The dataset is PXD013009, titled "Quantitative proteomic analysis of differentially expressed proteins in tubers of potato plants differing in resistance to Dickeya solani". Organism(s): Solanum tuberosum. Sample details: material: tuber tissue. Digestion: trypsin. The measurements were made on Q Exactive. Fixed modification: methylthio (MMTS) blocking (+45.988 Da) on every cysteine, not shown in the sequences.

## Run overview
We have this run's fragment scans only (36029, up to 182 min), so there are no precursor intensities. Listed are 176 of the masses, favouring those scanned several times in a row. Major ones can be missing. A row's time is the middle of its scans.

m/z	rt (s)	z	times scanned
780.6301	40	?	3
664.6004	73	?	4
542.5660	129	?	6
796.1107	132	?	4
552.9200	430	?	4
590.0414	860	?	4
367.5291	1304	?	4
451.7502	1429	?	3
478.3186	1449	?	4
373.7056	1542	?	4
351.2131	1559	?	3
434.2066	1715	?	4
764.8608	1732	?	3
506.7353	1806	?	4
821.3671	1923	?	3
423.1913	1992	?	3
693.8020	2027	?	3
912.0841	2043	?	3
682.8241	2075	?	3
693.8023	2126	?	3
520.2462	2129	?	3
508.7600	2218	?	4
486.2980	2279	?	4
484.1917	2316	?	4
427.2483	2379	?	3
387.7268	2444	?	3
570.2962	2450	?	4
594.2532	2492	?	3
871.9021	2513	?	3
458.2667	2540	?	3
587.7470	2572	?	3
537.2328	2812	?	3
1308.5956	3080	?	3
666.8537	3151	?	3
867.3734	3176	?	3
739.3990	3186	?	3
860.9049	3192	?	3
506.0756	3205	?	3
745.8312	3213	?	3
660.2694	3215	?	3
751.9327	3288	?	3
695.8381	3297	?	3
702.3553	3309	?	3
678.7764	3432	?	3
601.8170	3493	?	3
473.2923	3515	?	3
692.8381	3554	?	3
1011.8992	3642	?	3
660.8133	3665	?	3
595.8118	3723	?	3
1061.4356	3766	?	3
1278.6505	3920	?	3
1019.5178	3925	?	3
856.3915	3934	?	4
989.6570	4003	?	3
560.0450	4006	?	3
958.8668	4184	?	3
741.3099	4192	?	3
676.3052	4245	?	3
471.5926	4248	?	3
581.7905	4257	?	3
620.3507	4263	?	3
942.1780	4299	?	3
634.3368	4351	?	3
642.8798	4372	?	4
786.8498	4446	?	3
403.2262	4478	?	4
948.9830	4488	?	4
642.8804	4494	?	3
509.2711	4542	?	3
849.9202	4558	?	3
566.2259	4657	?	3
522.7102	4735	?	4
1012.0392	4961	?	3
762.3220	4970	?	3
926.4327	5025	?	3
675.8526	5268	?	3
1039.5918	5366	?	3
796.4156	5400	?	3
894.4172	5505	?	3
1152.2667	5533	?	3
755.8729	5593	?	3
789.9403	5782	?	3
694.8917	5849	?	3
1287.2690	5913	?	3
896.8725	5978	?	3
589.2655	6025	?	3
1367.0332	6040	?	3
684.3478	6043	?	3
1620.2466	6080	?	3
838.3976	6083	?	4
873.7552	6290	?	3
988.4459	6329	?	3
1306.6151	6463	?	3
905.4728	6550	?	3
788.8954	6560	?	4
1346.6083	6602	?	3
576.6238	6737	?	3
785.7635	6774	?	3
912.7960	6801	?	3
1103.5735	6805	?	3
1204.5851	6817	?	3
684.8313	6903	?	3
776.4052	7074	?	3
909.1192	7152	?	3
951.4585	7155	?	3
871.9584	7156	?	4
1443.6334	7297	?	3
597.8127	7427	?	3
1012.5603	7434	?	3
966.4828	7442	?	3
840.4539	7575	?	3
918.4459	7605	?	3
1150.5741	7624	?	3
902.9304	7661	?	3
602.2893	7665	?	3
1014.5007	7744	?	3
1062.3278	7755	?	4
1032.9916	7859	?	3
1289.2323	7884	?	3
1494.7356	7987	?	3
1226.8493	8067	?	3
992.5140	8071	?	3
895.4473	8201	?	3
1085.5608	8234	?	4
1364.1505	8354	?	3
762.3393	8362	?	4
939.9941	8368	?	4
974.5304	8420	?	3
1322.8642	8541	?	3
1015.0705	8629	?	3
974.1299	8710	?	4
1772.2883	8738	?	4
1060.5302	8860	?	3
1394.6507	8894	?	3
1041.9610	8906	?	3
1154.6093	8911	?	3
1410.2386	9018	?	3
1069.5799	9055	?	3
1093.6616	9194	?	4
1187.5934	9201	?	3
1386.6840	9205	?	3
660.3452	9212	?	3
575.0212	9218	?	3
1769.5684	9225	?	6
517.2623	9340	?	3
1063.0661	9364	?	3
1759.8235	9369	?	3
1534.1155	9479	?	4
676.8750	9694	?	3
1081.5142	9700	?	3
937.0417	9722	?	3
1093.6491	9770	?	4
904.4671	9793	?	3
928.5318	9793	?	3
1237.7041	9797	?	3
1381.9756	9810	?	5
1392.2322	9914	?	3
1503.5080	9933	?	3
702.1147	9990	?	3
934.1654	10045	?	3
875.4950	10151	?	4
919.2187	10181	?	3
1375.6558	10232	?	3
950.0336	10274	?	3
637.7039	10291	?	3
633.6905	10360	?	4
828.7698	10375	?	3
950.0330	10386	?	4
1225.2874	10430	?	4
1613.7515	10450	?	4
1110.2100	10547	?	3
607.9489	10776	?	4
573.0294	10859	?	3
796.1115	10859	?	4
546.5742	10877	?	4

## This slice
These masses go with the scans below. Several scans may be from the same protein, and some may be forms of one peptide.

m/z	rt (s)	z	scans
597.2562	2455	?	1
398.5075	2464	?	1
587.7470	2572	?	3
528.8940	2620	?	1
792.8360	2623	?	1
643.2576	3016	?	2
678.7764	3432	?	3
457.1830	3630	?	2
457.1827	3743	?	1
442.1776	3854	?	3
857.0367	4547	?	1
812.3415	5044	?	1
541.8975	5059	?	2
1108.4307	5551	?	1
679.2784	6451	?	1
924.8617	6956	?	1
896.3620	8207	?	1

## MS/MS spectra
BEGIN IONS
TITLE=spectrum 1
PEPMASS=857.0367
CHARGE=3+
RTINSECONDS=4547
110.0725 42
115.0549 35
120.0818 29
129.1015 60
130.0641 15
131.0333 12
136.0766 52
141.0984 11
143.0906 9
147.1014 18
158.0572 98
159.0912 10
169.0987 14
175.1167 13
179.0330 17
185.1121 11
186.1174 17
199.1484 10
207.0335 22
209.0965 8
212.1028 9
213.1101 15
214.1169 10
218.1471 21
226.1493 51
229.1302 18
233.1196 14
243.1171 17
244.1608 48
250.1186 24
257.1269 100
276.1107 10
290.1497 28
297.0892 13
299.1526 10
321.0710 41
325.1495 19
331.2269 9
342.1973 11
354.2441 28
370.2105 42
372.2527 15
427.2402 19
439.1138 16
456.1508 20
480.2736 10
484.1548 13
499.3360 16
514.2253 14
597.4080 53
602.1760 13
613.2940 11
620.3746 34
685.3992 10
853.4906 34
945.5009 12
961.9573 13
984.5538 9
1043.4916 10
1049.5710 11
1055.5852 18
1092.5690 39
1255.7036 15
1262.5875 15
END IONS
Identified fragments: 120.0818 imm F | 129.1015 y1-H2O | 136.0766 imm Y | 179.0330 a2 | 321.0710 b3 | 597.4080 y5 | 961.9573 y18^2+ | 984.5538 y9 | 1043.4916 y19^2+ | 1262.5875 y11
Peptide: GCNYYSANGAFICEGQSDPKKPK
Estimated confidence: strong

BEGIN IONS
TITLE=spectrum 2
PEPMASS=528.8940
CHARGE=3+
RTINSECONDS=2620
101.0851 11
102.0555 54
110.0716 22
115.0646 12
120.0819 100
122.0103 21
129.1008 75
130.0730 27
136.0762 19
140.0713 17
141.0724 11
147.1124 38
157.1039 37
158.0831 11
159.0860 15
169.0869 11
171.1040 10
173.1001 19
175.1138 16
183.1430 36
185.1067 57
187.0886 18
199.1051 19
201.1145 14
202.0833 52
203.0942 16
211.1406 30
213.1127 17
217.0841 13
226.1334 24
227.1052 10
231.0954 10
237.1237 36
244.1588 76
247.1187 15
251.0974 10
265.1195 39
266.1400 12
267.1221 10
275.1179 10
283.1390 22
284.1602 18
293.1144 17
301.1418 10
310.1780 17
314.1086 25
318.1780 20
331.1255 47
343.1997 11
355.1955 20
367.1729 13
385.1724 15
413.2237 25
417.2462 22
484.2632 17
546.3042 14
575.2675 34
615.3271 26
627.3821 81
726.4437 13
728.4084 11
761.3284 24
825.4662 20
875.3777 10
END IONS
Identified fragments: 102.0555 imm E | 120.0819 imm F | 129.1008 y1-H2O | 147.1124 y1 | 283.1390 b3-NH3 | 355.1955 y3-H2O | 546.3042 b5 | 575.2675 y5 | 761.3284 y7
Peptide: NGKFVCEGESDEPK
Estimated confidence: strong

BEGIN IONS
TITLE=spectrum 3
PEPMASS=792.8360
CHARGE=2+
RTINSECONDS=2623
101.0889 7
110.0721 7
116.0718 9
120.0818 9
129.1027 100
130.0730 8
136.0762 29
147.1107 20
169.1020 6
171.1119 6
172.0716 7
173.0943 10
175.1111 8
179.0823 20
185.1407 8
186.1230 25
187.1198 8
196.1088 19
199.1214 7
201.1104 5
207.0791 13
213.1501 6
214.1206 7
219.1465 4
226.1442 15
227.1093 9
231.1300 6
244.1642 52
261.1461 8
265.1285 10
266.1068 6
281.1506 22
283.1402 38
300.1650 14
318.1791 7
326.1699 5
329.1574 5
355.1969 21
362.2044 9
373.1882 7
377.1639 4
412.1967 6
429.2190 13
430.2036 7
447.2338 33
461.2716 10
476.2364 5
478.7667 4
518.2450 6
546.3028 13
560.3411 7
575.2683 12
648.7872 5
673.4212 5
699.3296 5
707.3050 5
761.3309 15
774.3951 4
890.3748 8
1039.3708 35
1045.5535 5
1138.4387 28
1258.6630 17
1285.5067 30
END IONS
The same neutral mass as scan 2, in a different charge state and at about the same time. The peaks in common include scan 2's b5, y1, y5 and y7.
Identified fragments: 120.0818 imm F | 129.1027 y1-H2O | 147.1107 y1 | 172.0716 b2 | 186.1230 GK internal | 244.1642 y2 | 283.1402 b3-NH3 | 300.1650 b3 | 355.1969 y3-H2O | 430.2036 b4-NH3 | 447.2338 b4 | 546.3028 b5 | 575.2683 y5 | 707.3050 y12^2+ | 761.3309 y7 | 890.3748 y8 | 1039.3708 y9 | 1138.4387 y10 | 1285.5067 y11
Peptide: NGKFVCEGESDEPK
Estimated confidence: very strong

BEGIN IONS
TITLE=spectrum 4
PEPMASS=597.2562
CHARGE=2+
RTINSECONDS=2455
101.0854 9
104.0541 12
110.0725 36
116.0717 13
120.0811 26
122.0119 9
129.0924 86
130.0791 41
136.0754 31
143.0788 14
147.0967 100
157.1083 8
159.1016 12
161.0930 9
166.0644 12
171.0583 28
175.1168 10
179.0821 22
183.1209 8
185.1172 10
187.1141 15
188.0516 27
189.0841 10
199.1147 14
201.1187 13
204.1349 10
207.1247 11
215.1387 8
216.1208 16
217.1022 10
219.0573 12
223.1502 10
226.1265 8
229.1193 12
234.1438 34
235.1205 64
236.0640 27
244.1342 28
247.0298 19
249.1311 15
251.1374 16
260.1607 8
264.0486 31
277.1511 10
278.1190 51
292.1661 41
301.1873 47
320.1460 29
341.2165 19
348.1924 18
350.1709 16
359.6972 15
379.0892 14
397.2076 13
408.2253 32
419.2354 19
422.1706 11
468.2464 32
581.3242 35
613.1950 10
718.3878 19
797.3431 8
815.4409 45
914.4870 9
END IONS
Identified fragments: 110.0725 imm H | 136.0754 imm Y | 234.1438 y2 | 264.0486 b2 | 348.1924 IAY internal | 359.6972 y6^2+ | 397.2076 y3 | 408.2253 y7^2+ | 468.2464 y4 | 581.3242 y5 | 613.1950 b5 | 718.3878 y6 | 815.4409 y7
Peptide: NCDPHIAYSK
Estimated confidence: very strong

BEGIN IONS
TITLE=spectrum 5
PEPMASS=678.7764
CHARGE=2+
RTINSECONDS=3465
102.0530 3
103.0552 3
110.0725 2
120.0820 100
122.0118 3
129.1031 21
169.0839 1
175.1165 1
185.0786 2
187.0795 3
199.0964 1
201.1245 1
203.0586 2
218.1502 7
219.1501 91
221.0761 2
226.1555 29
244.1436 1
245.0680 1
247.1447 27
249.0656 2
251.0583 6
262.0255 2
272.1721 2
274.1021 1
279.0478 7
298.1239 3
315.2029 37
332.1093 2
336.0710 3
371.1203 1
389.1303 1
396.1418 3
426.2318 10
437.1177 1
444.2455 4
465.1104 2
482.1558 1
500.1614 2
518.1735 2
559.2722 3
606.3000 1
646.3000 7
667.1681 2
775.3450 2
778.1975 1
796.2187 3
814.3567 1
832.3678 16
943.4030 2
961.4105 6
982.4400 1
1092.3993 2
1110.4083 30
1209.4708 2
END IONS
Identified fragments: 120.0820 imm F | 201.1245 y2-NH3 | 218.1502 y2 | 219.1501 a2 | 226.1555 PK internal | 247.1447 b2 | 274.1021 GES internal | 279.0478 CE internal | 315.2029 y3 | 332.1093 ESD internal | 336.0710 CEG internal | 389.1303 GESD internal | 396.1418 b3 | 426.2318 y4-H2O | 444.2455 y4 | 465.1104 CEGE internal | 559.2722 y5 | 646.3000 y6 | 775.3450 y7 | 814.3567 y8-H2O | 832.3678 y8 | 943.4030 y9-H2O | 961.4105 y9 | 1092.3993 y10-H2O | 1110.4083 y10 | 1209.4708 y11
Peptide: FVCEGESDEPKA
Estimated confidence: very strong

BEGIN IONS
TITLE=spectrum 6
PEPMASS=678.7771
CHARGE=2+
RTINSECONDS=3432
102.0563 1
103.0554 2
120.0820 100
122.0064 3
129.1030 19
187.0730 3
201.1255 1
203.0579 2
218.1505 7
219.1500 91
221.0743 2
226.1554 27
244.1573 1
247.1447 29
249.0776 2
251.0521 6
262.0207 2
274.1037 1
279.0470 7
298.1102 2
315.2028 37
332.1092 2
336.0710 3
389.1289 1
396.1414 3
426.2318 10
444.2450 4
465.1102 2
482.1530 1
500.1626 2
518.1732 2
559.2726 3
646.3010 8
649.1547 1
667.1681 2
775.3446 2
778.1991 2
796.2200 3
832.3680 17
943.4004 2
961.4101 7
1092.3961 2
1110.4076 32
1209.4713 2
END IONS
Same precursor as scan 5. Recurring here: scan 5's y4, y5, y6, y7, y8, y9, y10 and y11.
Identified fragments: 102.0563 imm E | 120.0820 imm F | 187.0730 EG internal | 201.1255 y2-NH3 | 218.1505 y2 | 219.1500 a2 | 226.1554 PK internal | 247.1447 b2 | 251.0521 CE-CO internal | 274.1037 GES internal | 279.0470 CE internal | 315.2028 y3 | 332.1092 ESD internal | 336.0710 CEG internal | 389.1289 GESD internal | 396.1414 b3 | 426.2318 y4-H2O | 444.2450 y4 | 465.1102 CEGE internal | 559.2726 y5 | 646.3010 y6 | 775.3446 y7 | 832.3680 y8 | 943.4004 y9-H2O | 961.4101 y9 | 1092.3961 y10-H2O | 1110.4076 y10 | 1209.4713 y11
Peptide: FVCEGESDEPKA
Estimated confidence: very strong

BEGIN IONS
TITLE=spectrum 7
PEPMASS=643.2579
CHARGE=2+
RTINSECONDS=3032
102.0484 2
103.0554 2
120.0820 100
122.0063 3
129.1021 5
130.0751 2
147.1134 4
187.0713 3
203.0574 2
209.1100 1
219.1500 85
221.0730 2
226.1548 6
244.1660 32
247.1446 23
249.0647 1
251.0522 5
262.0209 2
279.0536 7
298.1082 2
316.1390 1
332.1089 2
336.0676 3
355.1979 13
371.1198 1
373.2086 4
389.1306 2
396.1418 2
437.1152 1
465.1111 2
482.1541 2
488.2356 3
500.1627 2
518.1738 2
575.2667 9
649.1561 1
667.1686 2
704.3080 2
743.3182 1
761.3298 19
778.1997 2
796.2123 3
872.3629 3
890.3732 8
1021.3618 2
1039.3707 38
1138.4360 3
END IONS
Against scan 5, the neutral mass is about 71.04 Da lighter. The peaks in common include that scan's b2 and b3. Shifted by that mass: scan 5's y2 to 147.1134 (y1 here), y3 to 244.1660 (y2 here), y4 to 373.2086 (y3 here), y5 to 488.2356 (y4 here), y6 to 575.2667 (y5 here).
Identified fragments: 120.0820 imm F | 129.1021 y1-H2O | 147.1134 y1 | 187.0713 EG internal | 219.1500 a2 | 226.1548 y2-H2O | 244.1660 y2 | 247.1446 b2 | 332.1089 ESD internal | 336.0676 CEG internal | 355.1979 y3-H2O | 373.2086 y3 | 389.1306 GESD internal | 396.1418 b3 | 465.1111 CEGE internal | 488.2356 y4 | 575.2667 y5 | 704.3080 y6 | 743.3182 y7-H2O | 761.3298 y7 | 872.3629 y8-H2O | 890.3732 y8 | 1021.3618 y9-H2O | 1039.3707 y9 | 1138.4360 y10
Peptide: FVCEGESDEPK
Estimated confidence: very strong

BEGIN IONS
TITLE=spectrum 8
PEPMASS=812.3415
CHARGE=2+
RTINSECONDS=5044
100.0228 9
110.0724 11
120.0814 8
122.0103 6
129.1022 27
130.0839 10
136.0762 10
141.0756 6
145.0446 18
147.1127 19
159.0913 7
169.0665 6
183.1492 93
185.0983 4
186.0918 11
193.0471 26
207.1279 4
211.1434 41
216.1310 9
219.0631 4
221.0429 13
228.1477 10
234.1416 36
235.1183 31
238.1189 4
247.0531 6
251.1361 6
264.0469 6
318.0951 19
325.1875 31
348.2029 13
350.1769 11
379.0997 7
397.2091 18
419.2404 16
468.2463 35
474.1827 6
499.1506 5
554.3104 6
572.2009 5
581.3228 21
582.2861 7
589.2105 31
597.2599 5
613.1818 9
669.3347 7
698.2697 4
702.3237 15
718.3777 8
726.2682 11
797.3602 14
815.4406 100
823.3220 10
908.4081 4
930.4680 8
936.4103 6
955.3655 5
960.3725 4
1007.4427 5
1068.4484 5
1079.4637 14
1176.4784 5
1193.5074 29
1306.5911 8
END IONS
Compared with scan 4, the neutral mass is about 430.17 Da heavier. Recurring here: that scan's y2, y3, y4, y5, y6 and y7.
Identified fragments: 110.0724 imm H | 129.1022 y1-H2O | 130.0839 y1-NH3 | 136.0762 imm Y | 147.1127 y1 | 183.1492 PL-CO internal | 193.0471 a2 | 211.1434 PL internal | 216.1310 y2-H2O | 221.0429 b2 | 234.1416 y2 | 235.1183 PH internal | 264.0469 NC internal | 318.0951 b3 | 325.1875 PLN internal | 348.2029 PHI internal | 397.2091 y3 | 419.2404 PHIA internal | 468.2463 y4 | 474.1827 CPLN internal | 581.3228 y5 | 589.2105 PLNCD internal | 597.2599 y10^2+ | 669.3347 PHIAYS internal | 702.3237 y12^2+ | 718.3777 y6 | 815.4406 y7 | 930.4680 y8 | 1079.4637 y9 | 1176.4784 y10-NH3 | 1193.5074 y10 | 1306.5911 y11
Peptide: ACPLNCDPHIAYSK
Estimated confidence: very strong

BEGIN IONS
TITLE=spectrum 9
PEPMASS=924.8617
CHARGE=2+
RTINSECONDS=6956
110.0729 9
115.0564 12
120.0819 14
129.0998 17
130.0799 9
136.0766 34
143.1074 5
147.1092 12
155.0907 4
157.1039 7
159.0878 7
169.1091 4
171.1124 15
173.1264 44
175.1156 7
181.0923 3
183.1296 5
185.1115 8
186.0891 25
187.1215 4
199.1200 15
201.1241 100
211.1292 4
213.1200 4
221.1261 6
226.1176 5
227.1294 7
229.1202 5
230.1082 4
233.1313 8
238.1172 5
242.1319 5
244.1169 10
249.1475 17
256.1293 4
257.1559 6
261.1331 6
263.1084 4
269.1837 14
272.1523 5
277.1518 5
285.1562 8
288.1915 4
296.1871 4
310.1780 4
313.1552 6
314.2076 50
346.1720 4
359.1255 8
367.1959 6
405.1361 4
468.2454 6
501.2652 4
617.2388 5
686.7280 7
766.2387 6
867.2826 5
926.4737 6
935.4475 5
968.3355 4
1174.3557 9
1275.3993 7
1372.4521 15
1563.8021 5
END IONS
Identified fragments: 136.0766 imm Y | 173.1264 a2 | 201.1241 b2 | 238.1172 PTG-H2O internal | 256.1293 PTG internal | 310.1780 y2 | 314.2076 b3 | 367.1959 y3 | 468.2454 y4 | 617.2388 y5 | 686.7280 y12^2+ | 766.2387 y6 | 867.2826 y7 | 968.3355 y8 | 1174.3557 y10 | 1275.3993 y11 | 1372.4521 y12
Peptide: SLIYPTGCTTCCTGYK
Estimated confidence: very strong

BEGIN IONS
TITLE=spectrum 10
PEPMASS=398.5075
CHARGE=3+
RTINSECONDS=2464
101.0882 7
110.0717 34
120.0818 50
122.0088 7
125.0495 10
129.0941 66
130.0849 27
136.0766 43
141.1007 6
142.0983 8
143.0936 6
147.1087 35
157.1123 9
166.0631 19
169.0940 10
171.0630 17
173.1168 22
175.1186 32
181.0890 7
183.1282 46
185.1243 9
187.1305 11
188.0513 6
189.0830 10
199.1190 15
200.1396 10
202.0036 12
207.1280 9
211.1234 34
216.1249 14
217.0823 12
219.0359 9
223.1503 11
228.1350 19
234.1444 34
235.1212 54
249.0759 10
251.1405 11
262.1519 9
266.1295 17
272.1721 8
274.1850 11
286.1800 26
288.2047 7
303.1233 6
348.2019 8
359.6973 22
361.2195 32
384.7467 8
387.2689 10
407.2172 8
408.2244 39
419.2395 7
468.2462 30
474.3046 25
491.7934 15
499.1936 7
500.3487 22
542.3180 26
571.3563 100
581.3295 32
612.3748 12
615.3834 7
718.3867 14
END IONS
The same neutral mass as scan 4, in a different charge state and at about the same time. Shared peaks include that scan's y2, y4, y5, y6, y6^2+ and y7^2+.
Identified fragments: 110.0717 imm H | 130.0849 y1-NH3 | 136.0766 imm Y | 234.1444 y2 | 348.2019 PHI internal | 359.6973 y6^2+ | 408.2244 y7^2+ | 419.2395 PHIA internal | 468.2462 y4 | 581.3295 y5 | 718.3867 y6
Peptide: NCDPHIAYSK
Estimated confidence: very strong

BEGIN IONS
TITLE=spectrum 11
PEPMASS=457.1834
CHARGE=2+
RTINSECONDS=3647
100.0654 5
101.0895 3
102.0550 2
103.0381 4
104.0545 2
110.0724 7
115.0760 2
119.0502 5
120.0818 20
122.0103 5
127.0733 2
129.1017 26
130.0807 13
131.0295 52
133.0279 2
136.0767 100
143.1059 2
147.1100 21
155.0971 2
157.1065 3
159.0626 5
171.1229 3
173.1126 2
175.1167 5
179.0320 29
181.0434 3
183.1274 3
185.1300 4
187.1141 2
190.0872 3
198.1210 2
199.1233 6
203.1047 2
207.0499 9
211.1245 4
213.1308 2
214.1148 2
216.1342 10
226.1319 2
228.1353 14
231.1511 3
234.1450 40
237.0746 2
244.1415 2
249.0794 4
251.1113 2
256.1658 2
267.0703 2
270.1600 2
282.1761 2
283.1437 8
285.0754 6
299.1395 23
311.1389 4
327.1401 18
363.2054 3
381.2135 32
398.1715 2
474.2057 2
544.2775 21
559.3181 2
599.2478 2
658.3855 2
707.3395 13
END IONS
Identified fragments: 120.0818 imm F | 129.1017 y1-H2O | 136.0767 imm Y | 179.0320 a2 | 216.1342 y2-H2O | 234.1450 y2 | 283.1437 YF-CO internal | 311.1389 YF internal | 363.2054 y3-H2O | 381.2135 y3 | 398.1715 YFS internal | 474.2057 YYF internal | 544.2775 y4 | 707.3395 y5
Peptide: GCYYFSK
Estimated confidence: very strong

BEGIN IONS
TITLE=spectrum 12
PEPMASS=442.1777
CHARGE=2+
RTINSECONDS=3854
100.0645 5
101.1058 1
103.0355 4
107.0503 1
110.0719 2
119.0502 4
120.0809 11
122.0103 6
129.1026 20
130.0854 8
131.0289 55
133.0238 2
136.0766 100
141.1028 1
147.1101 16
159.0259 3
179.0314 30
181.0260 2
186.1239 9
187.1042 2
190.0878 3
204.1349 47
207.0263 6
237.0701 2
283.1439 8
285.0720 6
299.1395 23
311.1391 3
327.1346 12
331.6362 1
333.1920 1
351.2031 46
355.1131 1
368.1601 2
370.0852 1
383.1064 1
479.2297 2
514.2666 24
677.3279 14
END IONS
Identified fragments: 101.1058 imm K | 120.0809 imm F | 129.1026 y1-H2O | 130.0854 y1-NH3 | 136.0766 imm Y | 147.1101 y1 | 179.0314 a2 | 186.1239 y2-H2O | 187.1042 y2-NH3 | 204.1349 y2 | 207.0263 b2 | 283.1439 YF-CO internal | 299.1395 YY-CO internal | 311.1391 YF internal | 327.1346 YY internal | 333.1920 y3-H2O | 351.2031 y3 | 368.1601 YFG internal | 370.0852 b3 | 514.2666 y4 | 677.3279 y5
Peptide: GCYYFGK
Estimated confidence: very strong

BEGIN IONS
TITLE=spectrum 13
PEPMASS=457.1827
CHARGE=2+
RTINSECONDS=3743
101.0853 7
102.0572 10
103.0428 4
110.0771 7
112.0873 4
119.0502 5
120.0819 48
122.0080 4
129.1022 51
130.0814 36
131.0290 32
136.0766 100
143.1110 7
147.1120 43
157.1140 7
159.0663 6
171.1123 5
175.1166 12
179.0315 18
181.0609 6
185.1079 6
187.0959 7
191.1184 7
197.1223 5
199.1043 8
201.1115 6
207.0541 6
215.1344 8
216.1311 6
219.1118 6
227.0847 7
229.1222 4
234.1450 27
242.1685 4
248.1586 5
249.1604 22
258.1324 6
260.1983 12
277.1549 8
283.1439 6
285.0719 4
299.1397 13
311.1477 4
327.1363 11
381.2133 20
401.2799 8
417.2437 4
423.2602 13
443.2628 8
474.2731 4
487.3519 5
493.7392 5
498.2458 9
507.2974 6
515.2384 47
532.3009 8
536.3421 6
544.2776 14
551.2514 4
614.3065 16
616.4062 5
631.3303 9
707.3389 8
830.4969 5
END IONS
Same precursor as scan 11, but 2 min later. Shared peaks include that scan's y2, y3, y4 and y5.
Identified fragments: 120.0819 imm F | 129.1022 y1-H2O | 136.0766 imm Y | 147.1120 y1 | 179.0315 a2 | 216.1311 y2-H2O | 234.1450 y2 | 381.2133 y3 | 544.2776 y4 | 707.3389 y5
Peptide: GCYYFSK
Estimated confidence: strong

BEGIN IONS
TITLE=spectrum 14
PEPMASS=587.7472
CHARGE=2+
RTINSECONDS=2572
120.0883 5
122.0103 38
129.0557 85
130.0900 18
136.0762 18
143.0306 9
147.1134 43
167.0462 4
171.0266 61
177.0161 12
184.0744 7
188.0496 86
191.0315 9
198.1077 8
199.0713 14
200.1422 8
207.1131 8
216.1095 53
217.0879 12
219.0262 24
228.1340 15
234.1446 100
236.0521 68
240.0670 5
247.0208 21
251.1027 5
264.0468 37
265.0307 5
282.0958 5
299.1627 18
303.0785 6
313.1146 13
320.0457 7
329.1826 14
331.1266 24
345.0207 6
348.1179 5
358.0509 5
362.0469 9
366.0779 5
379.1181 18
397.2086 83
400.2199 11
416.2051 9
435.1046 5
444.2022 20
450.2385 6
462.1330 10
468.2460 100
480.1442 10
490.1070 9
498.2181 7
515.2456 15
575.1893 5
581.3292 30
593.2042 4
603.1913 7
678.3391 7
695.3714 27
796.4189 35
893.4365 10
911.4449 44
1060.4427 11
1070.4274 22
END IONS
Identified fragments: 136.0762 imm Y | 147.1134 y1 | 228.1340 NI internal | 234.1446 y2 | 236.0521 a2 | 247.0208 b2-NH3 | 251.1027 YS internal | 264.0468 b2 | 265.0307 CD internal | 313.1146 DTN-H2O internal | 329.1826 TNI internal | 331.1266 DTN internal | 362.0469 b3-NH3 | 366.0779 CDT internal | 397.2086 y3 | 400.2199 TNIA internal | 450.2385 y4-H2O | 468.2460 y4 | 581.3292 y5 | 678.3391 y6-NH3 | 695.3714 y6 | 796.4189 y7 | 893.4365 y8-H2O | 911.4449 y8 | 1060.4427 y9
Peptide: NCDTNIAYSK
Estimated confidence: very strong

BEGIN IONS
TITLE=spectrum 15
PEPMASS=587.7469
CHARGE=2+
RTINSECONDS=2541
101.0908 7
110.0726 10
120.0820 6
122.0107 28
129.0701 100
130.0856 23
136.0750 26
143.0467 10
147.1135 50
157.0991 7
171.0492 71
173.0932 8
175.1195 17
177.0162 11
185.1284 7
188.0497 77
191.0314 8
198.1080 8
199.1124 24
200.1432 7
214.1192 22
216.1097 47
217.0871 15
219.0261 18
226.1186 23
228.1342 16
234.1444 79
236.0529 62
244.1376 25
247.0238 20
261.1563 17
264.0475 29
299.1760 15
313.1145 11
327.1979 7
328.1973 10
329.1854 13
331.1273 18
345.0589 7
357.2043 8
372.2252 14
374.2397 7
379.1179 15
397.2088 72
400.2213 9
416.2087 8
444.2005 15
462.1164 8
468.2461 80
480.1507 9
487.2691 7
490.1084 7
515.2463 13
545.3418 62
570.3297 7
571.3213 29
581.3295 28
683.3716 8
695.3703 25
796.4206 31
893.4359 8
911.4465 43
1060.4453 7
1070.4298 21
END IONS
Same precursor as scan 14. Recurring here: scan 14's y2, y3, y4, y5, y6, y7, y8 and y9.
Identified fragments: 130.0856 y1-NH3 | 136.0750 imm Y | 147.1135 y1 | 234.1444 y2 | 236.0529 a2 | 247.0238 b2-NH3 | 264.0475 b2 | 313.1145 DTN-H2O internal | 331.1273 DTN internal | 397.2088 y3 | 400.2213 TNIA internal | 462.1164 b4-H2O | 468.2461 y4 | 581.3295 y5 | 695.3703 y6 | 796.4206 y7 | 893.4359 y8-H2O | 911.4465 y8 | 1060.4453 y9
Peptide: NCDTNIAYSK
Estimated confidence: very strong

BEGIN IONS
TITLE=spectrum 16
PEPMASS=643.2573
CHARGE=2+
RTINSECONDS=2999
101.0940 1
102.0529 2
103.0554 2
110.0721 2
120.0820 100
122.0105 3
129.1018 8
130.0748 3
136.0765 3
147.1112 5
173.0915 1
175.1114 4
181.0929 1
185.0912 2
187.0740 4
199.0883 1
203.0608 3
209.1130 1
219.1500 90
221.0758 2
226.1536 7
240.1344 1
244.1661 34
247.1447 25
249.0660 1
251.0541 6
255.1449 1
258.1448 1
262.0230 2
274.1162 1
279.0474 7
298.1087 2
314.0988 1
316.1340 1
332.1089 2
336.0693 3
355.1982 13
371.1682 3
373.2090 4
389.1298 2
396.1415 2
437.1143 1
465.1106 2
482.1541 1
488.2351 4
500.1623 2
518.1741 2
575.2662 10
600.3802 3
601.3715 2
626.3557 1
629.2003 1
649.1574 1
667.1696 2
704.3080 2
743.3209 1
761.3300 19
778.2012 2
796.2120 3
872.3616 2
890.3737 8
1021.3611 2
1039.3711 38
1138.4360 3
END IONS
Same precursor as scan 7. Recurring here: that scan's y3, y4, y5, y6, y7, y8, y9 and y10.
Identified fragments: 120.0820 imm F | 129.1018 y1-H2O | 147.1112 y1 | 219.1500 a2 | 226.1536 y2-H2O | 244.1661 y2 | 247.1447 b2 | 251.0541 CE-CO internal | 279.0474 CE internal | 314.0988 ESD-H2O internal | 332.1089 ESD internal | 336.0693 CEG internal | 355.1982 y3-H2O | 373.2090 y3 | 389.1298 GESD internal | 396.1415 b3 | 465.1106 CEGE internal | 488.2351 y4 | 575.2662 y5 | 704.3080 y6 | 743.3209 y7-H2O | 761.3300 y7 | 872.3616 y8-H2O | 890.3737 y8 | 1021.3611 y9-H2O | 1039.3711 y9 | 1138.4360 y10
Peptide: FVCEGESDEPK
Estimated confidence: very strong

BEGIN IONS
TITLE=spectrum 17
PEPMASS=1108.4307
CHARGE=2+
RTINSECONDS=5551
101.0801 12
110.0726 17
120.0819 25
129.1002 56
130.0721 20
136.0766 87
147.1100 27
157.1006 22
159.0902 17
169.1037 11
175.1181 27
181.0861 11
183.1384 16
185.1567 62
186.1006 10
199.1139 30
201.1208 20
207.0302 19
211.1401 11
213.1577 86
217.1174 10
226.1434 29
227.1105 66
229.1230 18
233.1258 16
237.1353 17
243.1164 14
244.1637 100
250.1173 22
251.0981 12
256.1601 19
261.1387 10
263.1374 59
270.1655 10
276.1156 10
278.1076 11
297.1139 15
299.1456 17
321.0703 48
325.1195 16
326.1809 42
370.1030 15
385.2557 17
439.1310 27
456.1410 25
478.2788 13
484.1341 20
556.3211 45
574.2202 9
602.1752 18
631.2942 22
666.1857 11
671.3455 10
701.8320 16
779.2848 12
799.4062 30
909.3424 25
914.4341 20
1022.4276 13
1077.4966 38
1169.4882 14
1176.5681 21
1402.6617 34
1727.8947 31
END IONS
Against scan 1, this peptide measures about 353.24 Da lighter. Shared peaks include scan 1's b3. Moved by the same mass: scan 1's y5 to 244.1637 (y2 here), y11 to 909.3424 (y8 here).
Identified fragments: 120.0819 imm F | 129.1002 y1-H2O | 136.0766 imm Y | 147.1100 y1 | 244.1637 y2 | 321.0703 b3 | 484.1341 b4 | 631.2942 y6 | 909.3424 y8 | 1022.4276 y9 | 1169.4882 y10
Peptide: GCNYYSANGAFICEGQSDPK
Estimated confidence: strong

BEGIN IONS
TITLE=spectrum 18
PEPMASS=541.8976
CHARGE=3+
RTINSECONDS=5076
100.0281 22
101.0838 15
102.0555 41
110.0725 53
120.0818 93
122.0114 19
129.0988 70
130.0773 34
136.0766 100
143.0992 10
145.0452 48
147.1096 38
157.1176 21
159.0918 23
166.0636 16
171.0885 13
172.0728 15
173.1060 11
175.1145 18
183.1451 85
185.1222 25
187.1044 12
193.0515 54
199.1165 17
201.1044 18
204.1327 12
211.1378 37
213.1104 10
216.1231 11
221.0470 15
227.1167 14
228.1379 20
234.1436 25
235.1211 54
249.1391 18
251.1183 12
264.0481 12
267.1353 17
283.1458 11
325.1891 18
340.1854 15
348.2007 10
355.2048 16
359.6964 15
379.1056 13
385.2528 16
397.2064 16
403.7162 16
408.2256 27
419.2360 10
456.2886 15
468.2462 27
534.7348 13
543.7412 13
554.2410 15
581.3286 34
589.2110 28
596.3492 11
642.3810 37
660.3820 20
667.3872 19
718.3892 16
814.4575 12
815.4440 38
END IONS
Same neutral mass as scan 8, at another charge. Shared peaks include that scan's y2, y3, y4, y5, y6 and y7.
Identified fragments: 110.0725 imm H | 136.0766 imm Y | 234.1436 y2 | 325.1891 PLN internal | 348.2007 PHI internal | 359.6964 y6^2+ | 397.2064 y3 | 408.2256 y7^2+ | 468.2462 y4 | 581.3286 y5 | 589.2110 PLNCD internal | 718.3892 y6 | 815.4440 y7
Peptide: ACPLNCDPHIAYSK
Estimated confidence: strong

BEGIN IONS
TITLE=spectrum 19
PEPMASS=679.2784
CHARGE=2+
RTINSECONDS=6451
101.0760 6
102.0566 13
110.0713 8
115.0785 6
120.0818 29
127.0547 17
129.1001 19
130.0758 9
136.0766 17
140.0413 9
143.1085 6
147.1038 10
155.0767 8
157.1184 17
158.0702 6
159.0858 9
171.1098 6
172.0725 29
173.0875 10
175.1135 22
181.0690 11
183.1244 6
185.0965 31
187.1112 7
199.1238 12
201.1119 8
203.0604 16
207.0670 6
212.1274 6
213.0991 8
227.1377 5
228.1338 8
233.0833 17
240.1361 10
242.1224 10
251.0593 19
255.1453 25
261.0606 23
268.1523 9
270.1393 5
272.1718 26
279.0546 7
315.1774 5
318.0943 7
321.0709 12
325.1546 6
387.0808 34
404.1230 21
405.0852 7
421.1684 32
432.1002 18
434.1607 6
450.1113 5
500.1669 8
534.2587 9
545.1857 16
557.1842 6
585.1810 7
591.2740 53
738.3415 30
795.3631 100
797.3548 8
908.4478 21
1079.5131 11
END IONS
Identified fragments: 102.0566 a1 | 120.0818 imm F | 172.0725 GN internal | 228.1338 NL internal | 255.1453 y2-NH3 | 272.1718 y2 | 321.0709 CGN internal | 421.1684 y3 | 432.1002 b4-H2O | 450.1113 b4 | 545.1857 b5-H2O | 591.2740 y5 | 738.3415 y6 | 795.3631 y7 | 908.4478 y8 | 1079.5131 y10
Peptide: ECGNLGFGICPR
Estimated confidence: very strong

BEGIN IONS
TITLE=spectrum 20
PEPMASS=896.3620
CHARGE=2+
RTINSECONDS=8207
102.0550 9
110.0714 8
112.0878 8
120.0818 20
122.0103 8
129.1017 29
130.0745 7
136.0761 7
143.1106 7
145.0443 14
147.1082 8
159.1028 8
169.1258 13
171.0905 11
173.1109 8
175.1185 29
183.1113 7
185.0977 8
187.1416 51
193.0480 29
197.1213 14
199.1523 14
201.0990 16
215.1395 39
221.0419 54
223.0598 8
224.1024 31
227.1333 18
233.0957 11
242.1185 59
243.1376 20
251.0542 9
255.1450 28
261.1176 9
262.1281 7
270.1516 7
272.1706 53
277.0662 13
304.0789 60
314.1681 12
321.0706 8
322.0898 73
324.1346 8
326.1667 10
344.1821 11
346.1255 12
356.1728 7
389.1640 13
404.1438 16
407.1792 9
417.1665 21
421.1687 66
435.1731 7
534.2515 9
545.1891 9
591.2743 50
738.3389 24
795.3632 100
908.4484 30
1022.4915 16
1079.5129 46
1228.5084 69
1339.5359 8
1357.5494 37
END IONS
Relative to scan 19, the neutral mass is about 434.17 Da heavier. Recurring here: scan 19's y2, y3, y5, y6, y7, y8 and y10.
Identified fragments: 102.0550 imm E | 112.0878 imm R-NH3 | 120.0818 imm F | 175.1185 y1 | 193.0480 a2 | 215.1395 TL internal | 221.0419 b2 | 251.0542 CT internal | 255.1450 y2-NH3 | 272.1706 y2 | 304.0789 b3-H2O | 321.0706 CGN internal | 322.0898 b3 | 344.1821 TLE internal | 404.1438 y3-NH3 | 407.1792 a4 | 417.1665 b4-H2O | 421.1687 y3 | 435.1731 b4 | 534.2515 y4 | 591.2743 y5 | 738.3389 y6 | 795.3632 y7 | 908.4484 y8 | 1022.4915 y9 | 1079.5129 y10 | 1228.5084 y11 | 1339.5359 y12-H2O | 1357.5494 y12
Peptide: ACTLECGNLGFGICPR
Estimated confidence: very strong

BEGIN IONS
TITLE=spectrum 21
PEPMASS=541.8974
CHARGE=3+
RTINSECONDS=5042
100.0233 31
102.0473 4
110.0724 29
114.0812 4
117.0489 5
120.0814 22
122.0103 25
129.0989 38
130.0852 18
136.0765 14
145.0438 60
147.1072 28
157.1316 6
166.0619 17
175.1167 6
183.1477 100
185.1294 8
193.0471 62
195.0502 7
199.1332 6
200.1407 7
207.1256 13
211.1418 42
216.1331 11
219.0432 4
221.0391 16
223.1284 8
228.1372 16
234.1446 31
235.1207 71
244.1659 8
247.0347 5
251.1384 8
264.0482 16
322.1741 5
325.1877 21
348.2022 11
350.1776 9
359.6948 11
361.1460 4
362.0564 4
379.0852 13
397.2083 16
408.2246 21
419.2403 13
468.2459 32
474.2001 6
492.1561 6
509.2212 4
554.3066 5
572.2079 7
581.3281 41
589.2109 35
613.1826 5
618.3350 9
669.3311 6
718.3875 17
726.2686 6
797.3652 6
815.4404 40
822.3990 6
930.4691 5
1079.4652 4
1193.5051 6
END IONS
Same precursor as scan 18. The peaks in common include scan 18's y2, y3, y4, y5, y6, y6^2+, y7 and y7^2+.
Identified fragments: 110.0724 imm H | 130.0852 y1-NH3 | 136.0765 imm Y | 193.0471 a2 | 216.1331 y2-H2O | 221.0391 b2 | 234.1446 y2 | 325.1877 PLN internal | 348.2022 PHI internal | 359.6948 y6^2+ | 397.2083 y3 | 408.2246 y7^2+ | 419.2403 PHIA internal | 468.2459 y4 | 492.1561 LNCD internal | 581.3281 y5 | 589.2109 PLNCD internal | 669.3311 PHIAYS internal | 718.3875 y6 | 815.4404 y7 | 930.4691 y8 | 1079.4652 y9 | 1193.5051 y10
Peptide: ACPLNCDPHIAYSK
Estimated confidence: very strong

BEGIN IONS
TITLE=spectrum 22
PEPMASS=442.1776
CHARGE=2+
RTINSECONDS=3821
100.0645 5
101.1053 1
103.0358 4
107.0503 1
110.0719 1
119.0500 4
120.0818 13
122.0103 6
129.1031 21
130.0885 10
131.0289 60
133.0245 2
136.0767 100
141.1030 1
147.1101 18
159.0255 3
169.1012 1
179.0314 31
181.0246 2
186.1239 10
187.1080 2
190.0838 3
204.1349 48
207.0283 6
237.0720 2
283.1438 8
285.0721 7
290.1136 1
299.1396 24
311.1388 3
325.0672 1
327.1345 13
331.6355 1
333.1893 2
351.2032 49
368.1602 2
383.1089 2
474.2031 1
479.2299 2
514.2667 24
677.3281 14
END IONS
Same precursor as scan 12. The peaks in common include that scan's b2, y1, y2, y3, y4 and y5.
Identified fragments: 120.0818 imm F | 129.1031 y1-H2O | 130.0885 y1-NH3 | 136.0767 imm Y | 147.1101 y1 | 179.0314 a2 | 186.1239 y2-H2O | 187.1080 y2-NH3 | 204.1349 y2 | 207.0283 b2 | 283.1438 YF-CO internal | 299.1396 YY-CO internal | 311.1388 YF internal | 327.1345 YY internal | 351.2032 y3 | 368.1602 YFG internal | 474.2031 YYF internal | 514.2667 y4 | 677.3281 y5
Peptide: GCYYFGK
Estimated confidence: very strong

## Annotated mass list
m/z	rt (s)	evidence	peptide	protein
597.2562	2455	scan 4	NCDPHIAYSK	PIN2K (or a close relative)
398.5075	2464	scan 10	NCDPHIAYSK	PIN2K (or a close relative)
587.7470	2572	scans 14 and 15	NCDTNIAYSK	a variant or close relative of PIN2K
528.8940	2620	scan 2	NGKFVCEGESDEPK	PIN2K (or a close relative)
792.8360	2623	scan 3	NGKFVCEGESDEPK	PIN2K (or a close relative)
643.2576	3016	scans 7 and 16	FVCEGESDEPK	PIN2K (or a close relative)
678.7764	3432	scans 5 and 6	FVCEGESDEPKA	PIN2K (or a close relative)
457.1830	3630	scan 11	GCYYFSK	a variant or close relative of PIN2K
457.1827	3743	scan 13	GCYYFSK	a variant or close relative of PIN2K
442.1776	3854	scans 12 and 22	GCYYFGK	PIN2K (or a close relative)
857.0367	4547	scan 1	GCNYYSANGAFICEGQSDPKKPK	PIN2K
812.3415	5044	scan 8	ACPLNCDPHIAYSK	PIN2K
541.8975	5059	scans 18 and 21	ACPLNCDPHIAYSK	PIN2K
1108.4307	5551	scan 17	GCNYYSANGAFICEGQSDPK	PIN2K
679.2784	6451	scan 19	ECGNLGFGICPR	PIN2K (or a close relative)
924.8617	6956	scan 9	SLIYPTGCTTCCTGYK	PIN2K (or a close relative)
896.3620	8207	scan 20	ACTLECGNLGFGICPR	a variant or close relative of PIN2K

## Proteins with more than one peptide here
- Scans 1, 2, 3, 4, 5, 6, 7, 8, 9, 10, 11, 12, 13, 14, 15, 16, 17, 18, 19, 20, 21 and 22: 13 peptides of Proteinase inhibitor type-2 K (PIN2K, P01080) or of its close relatives.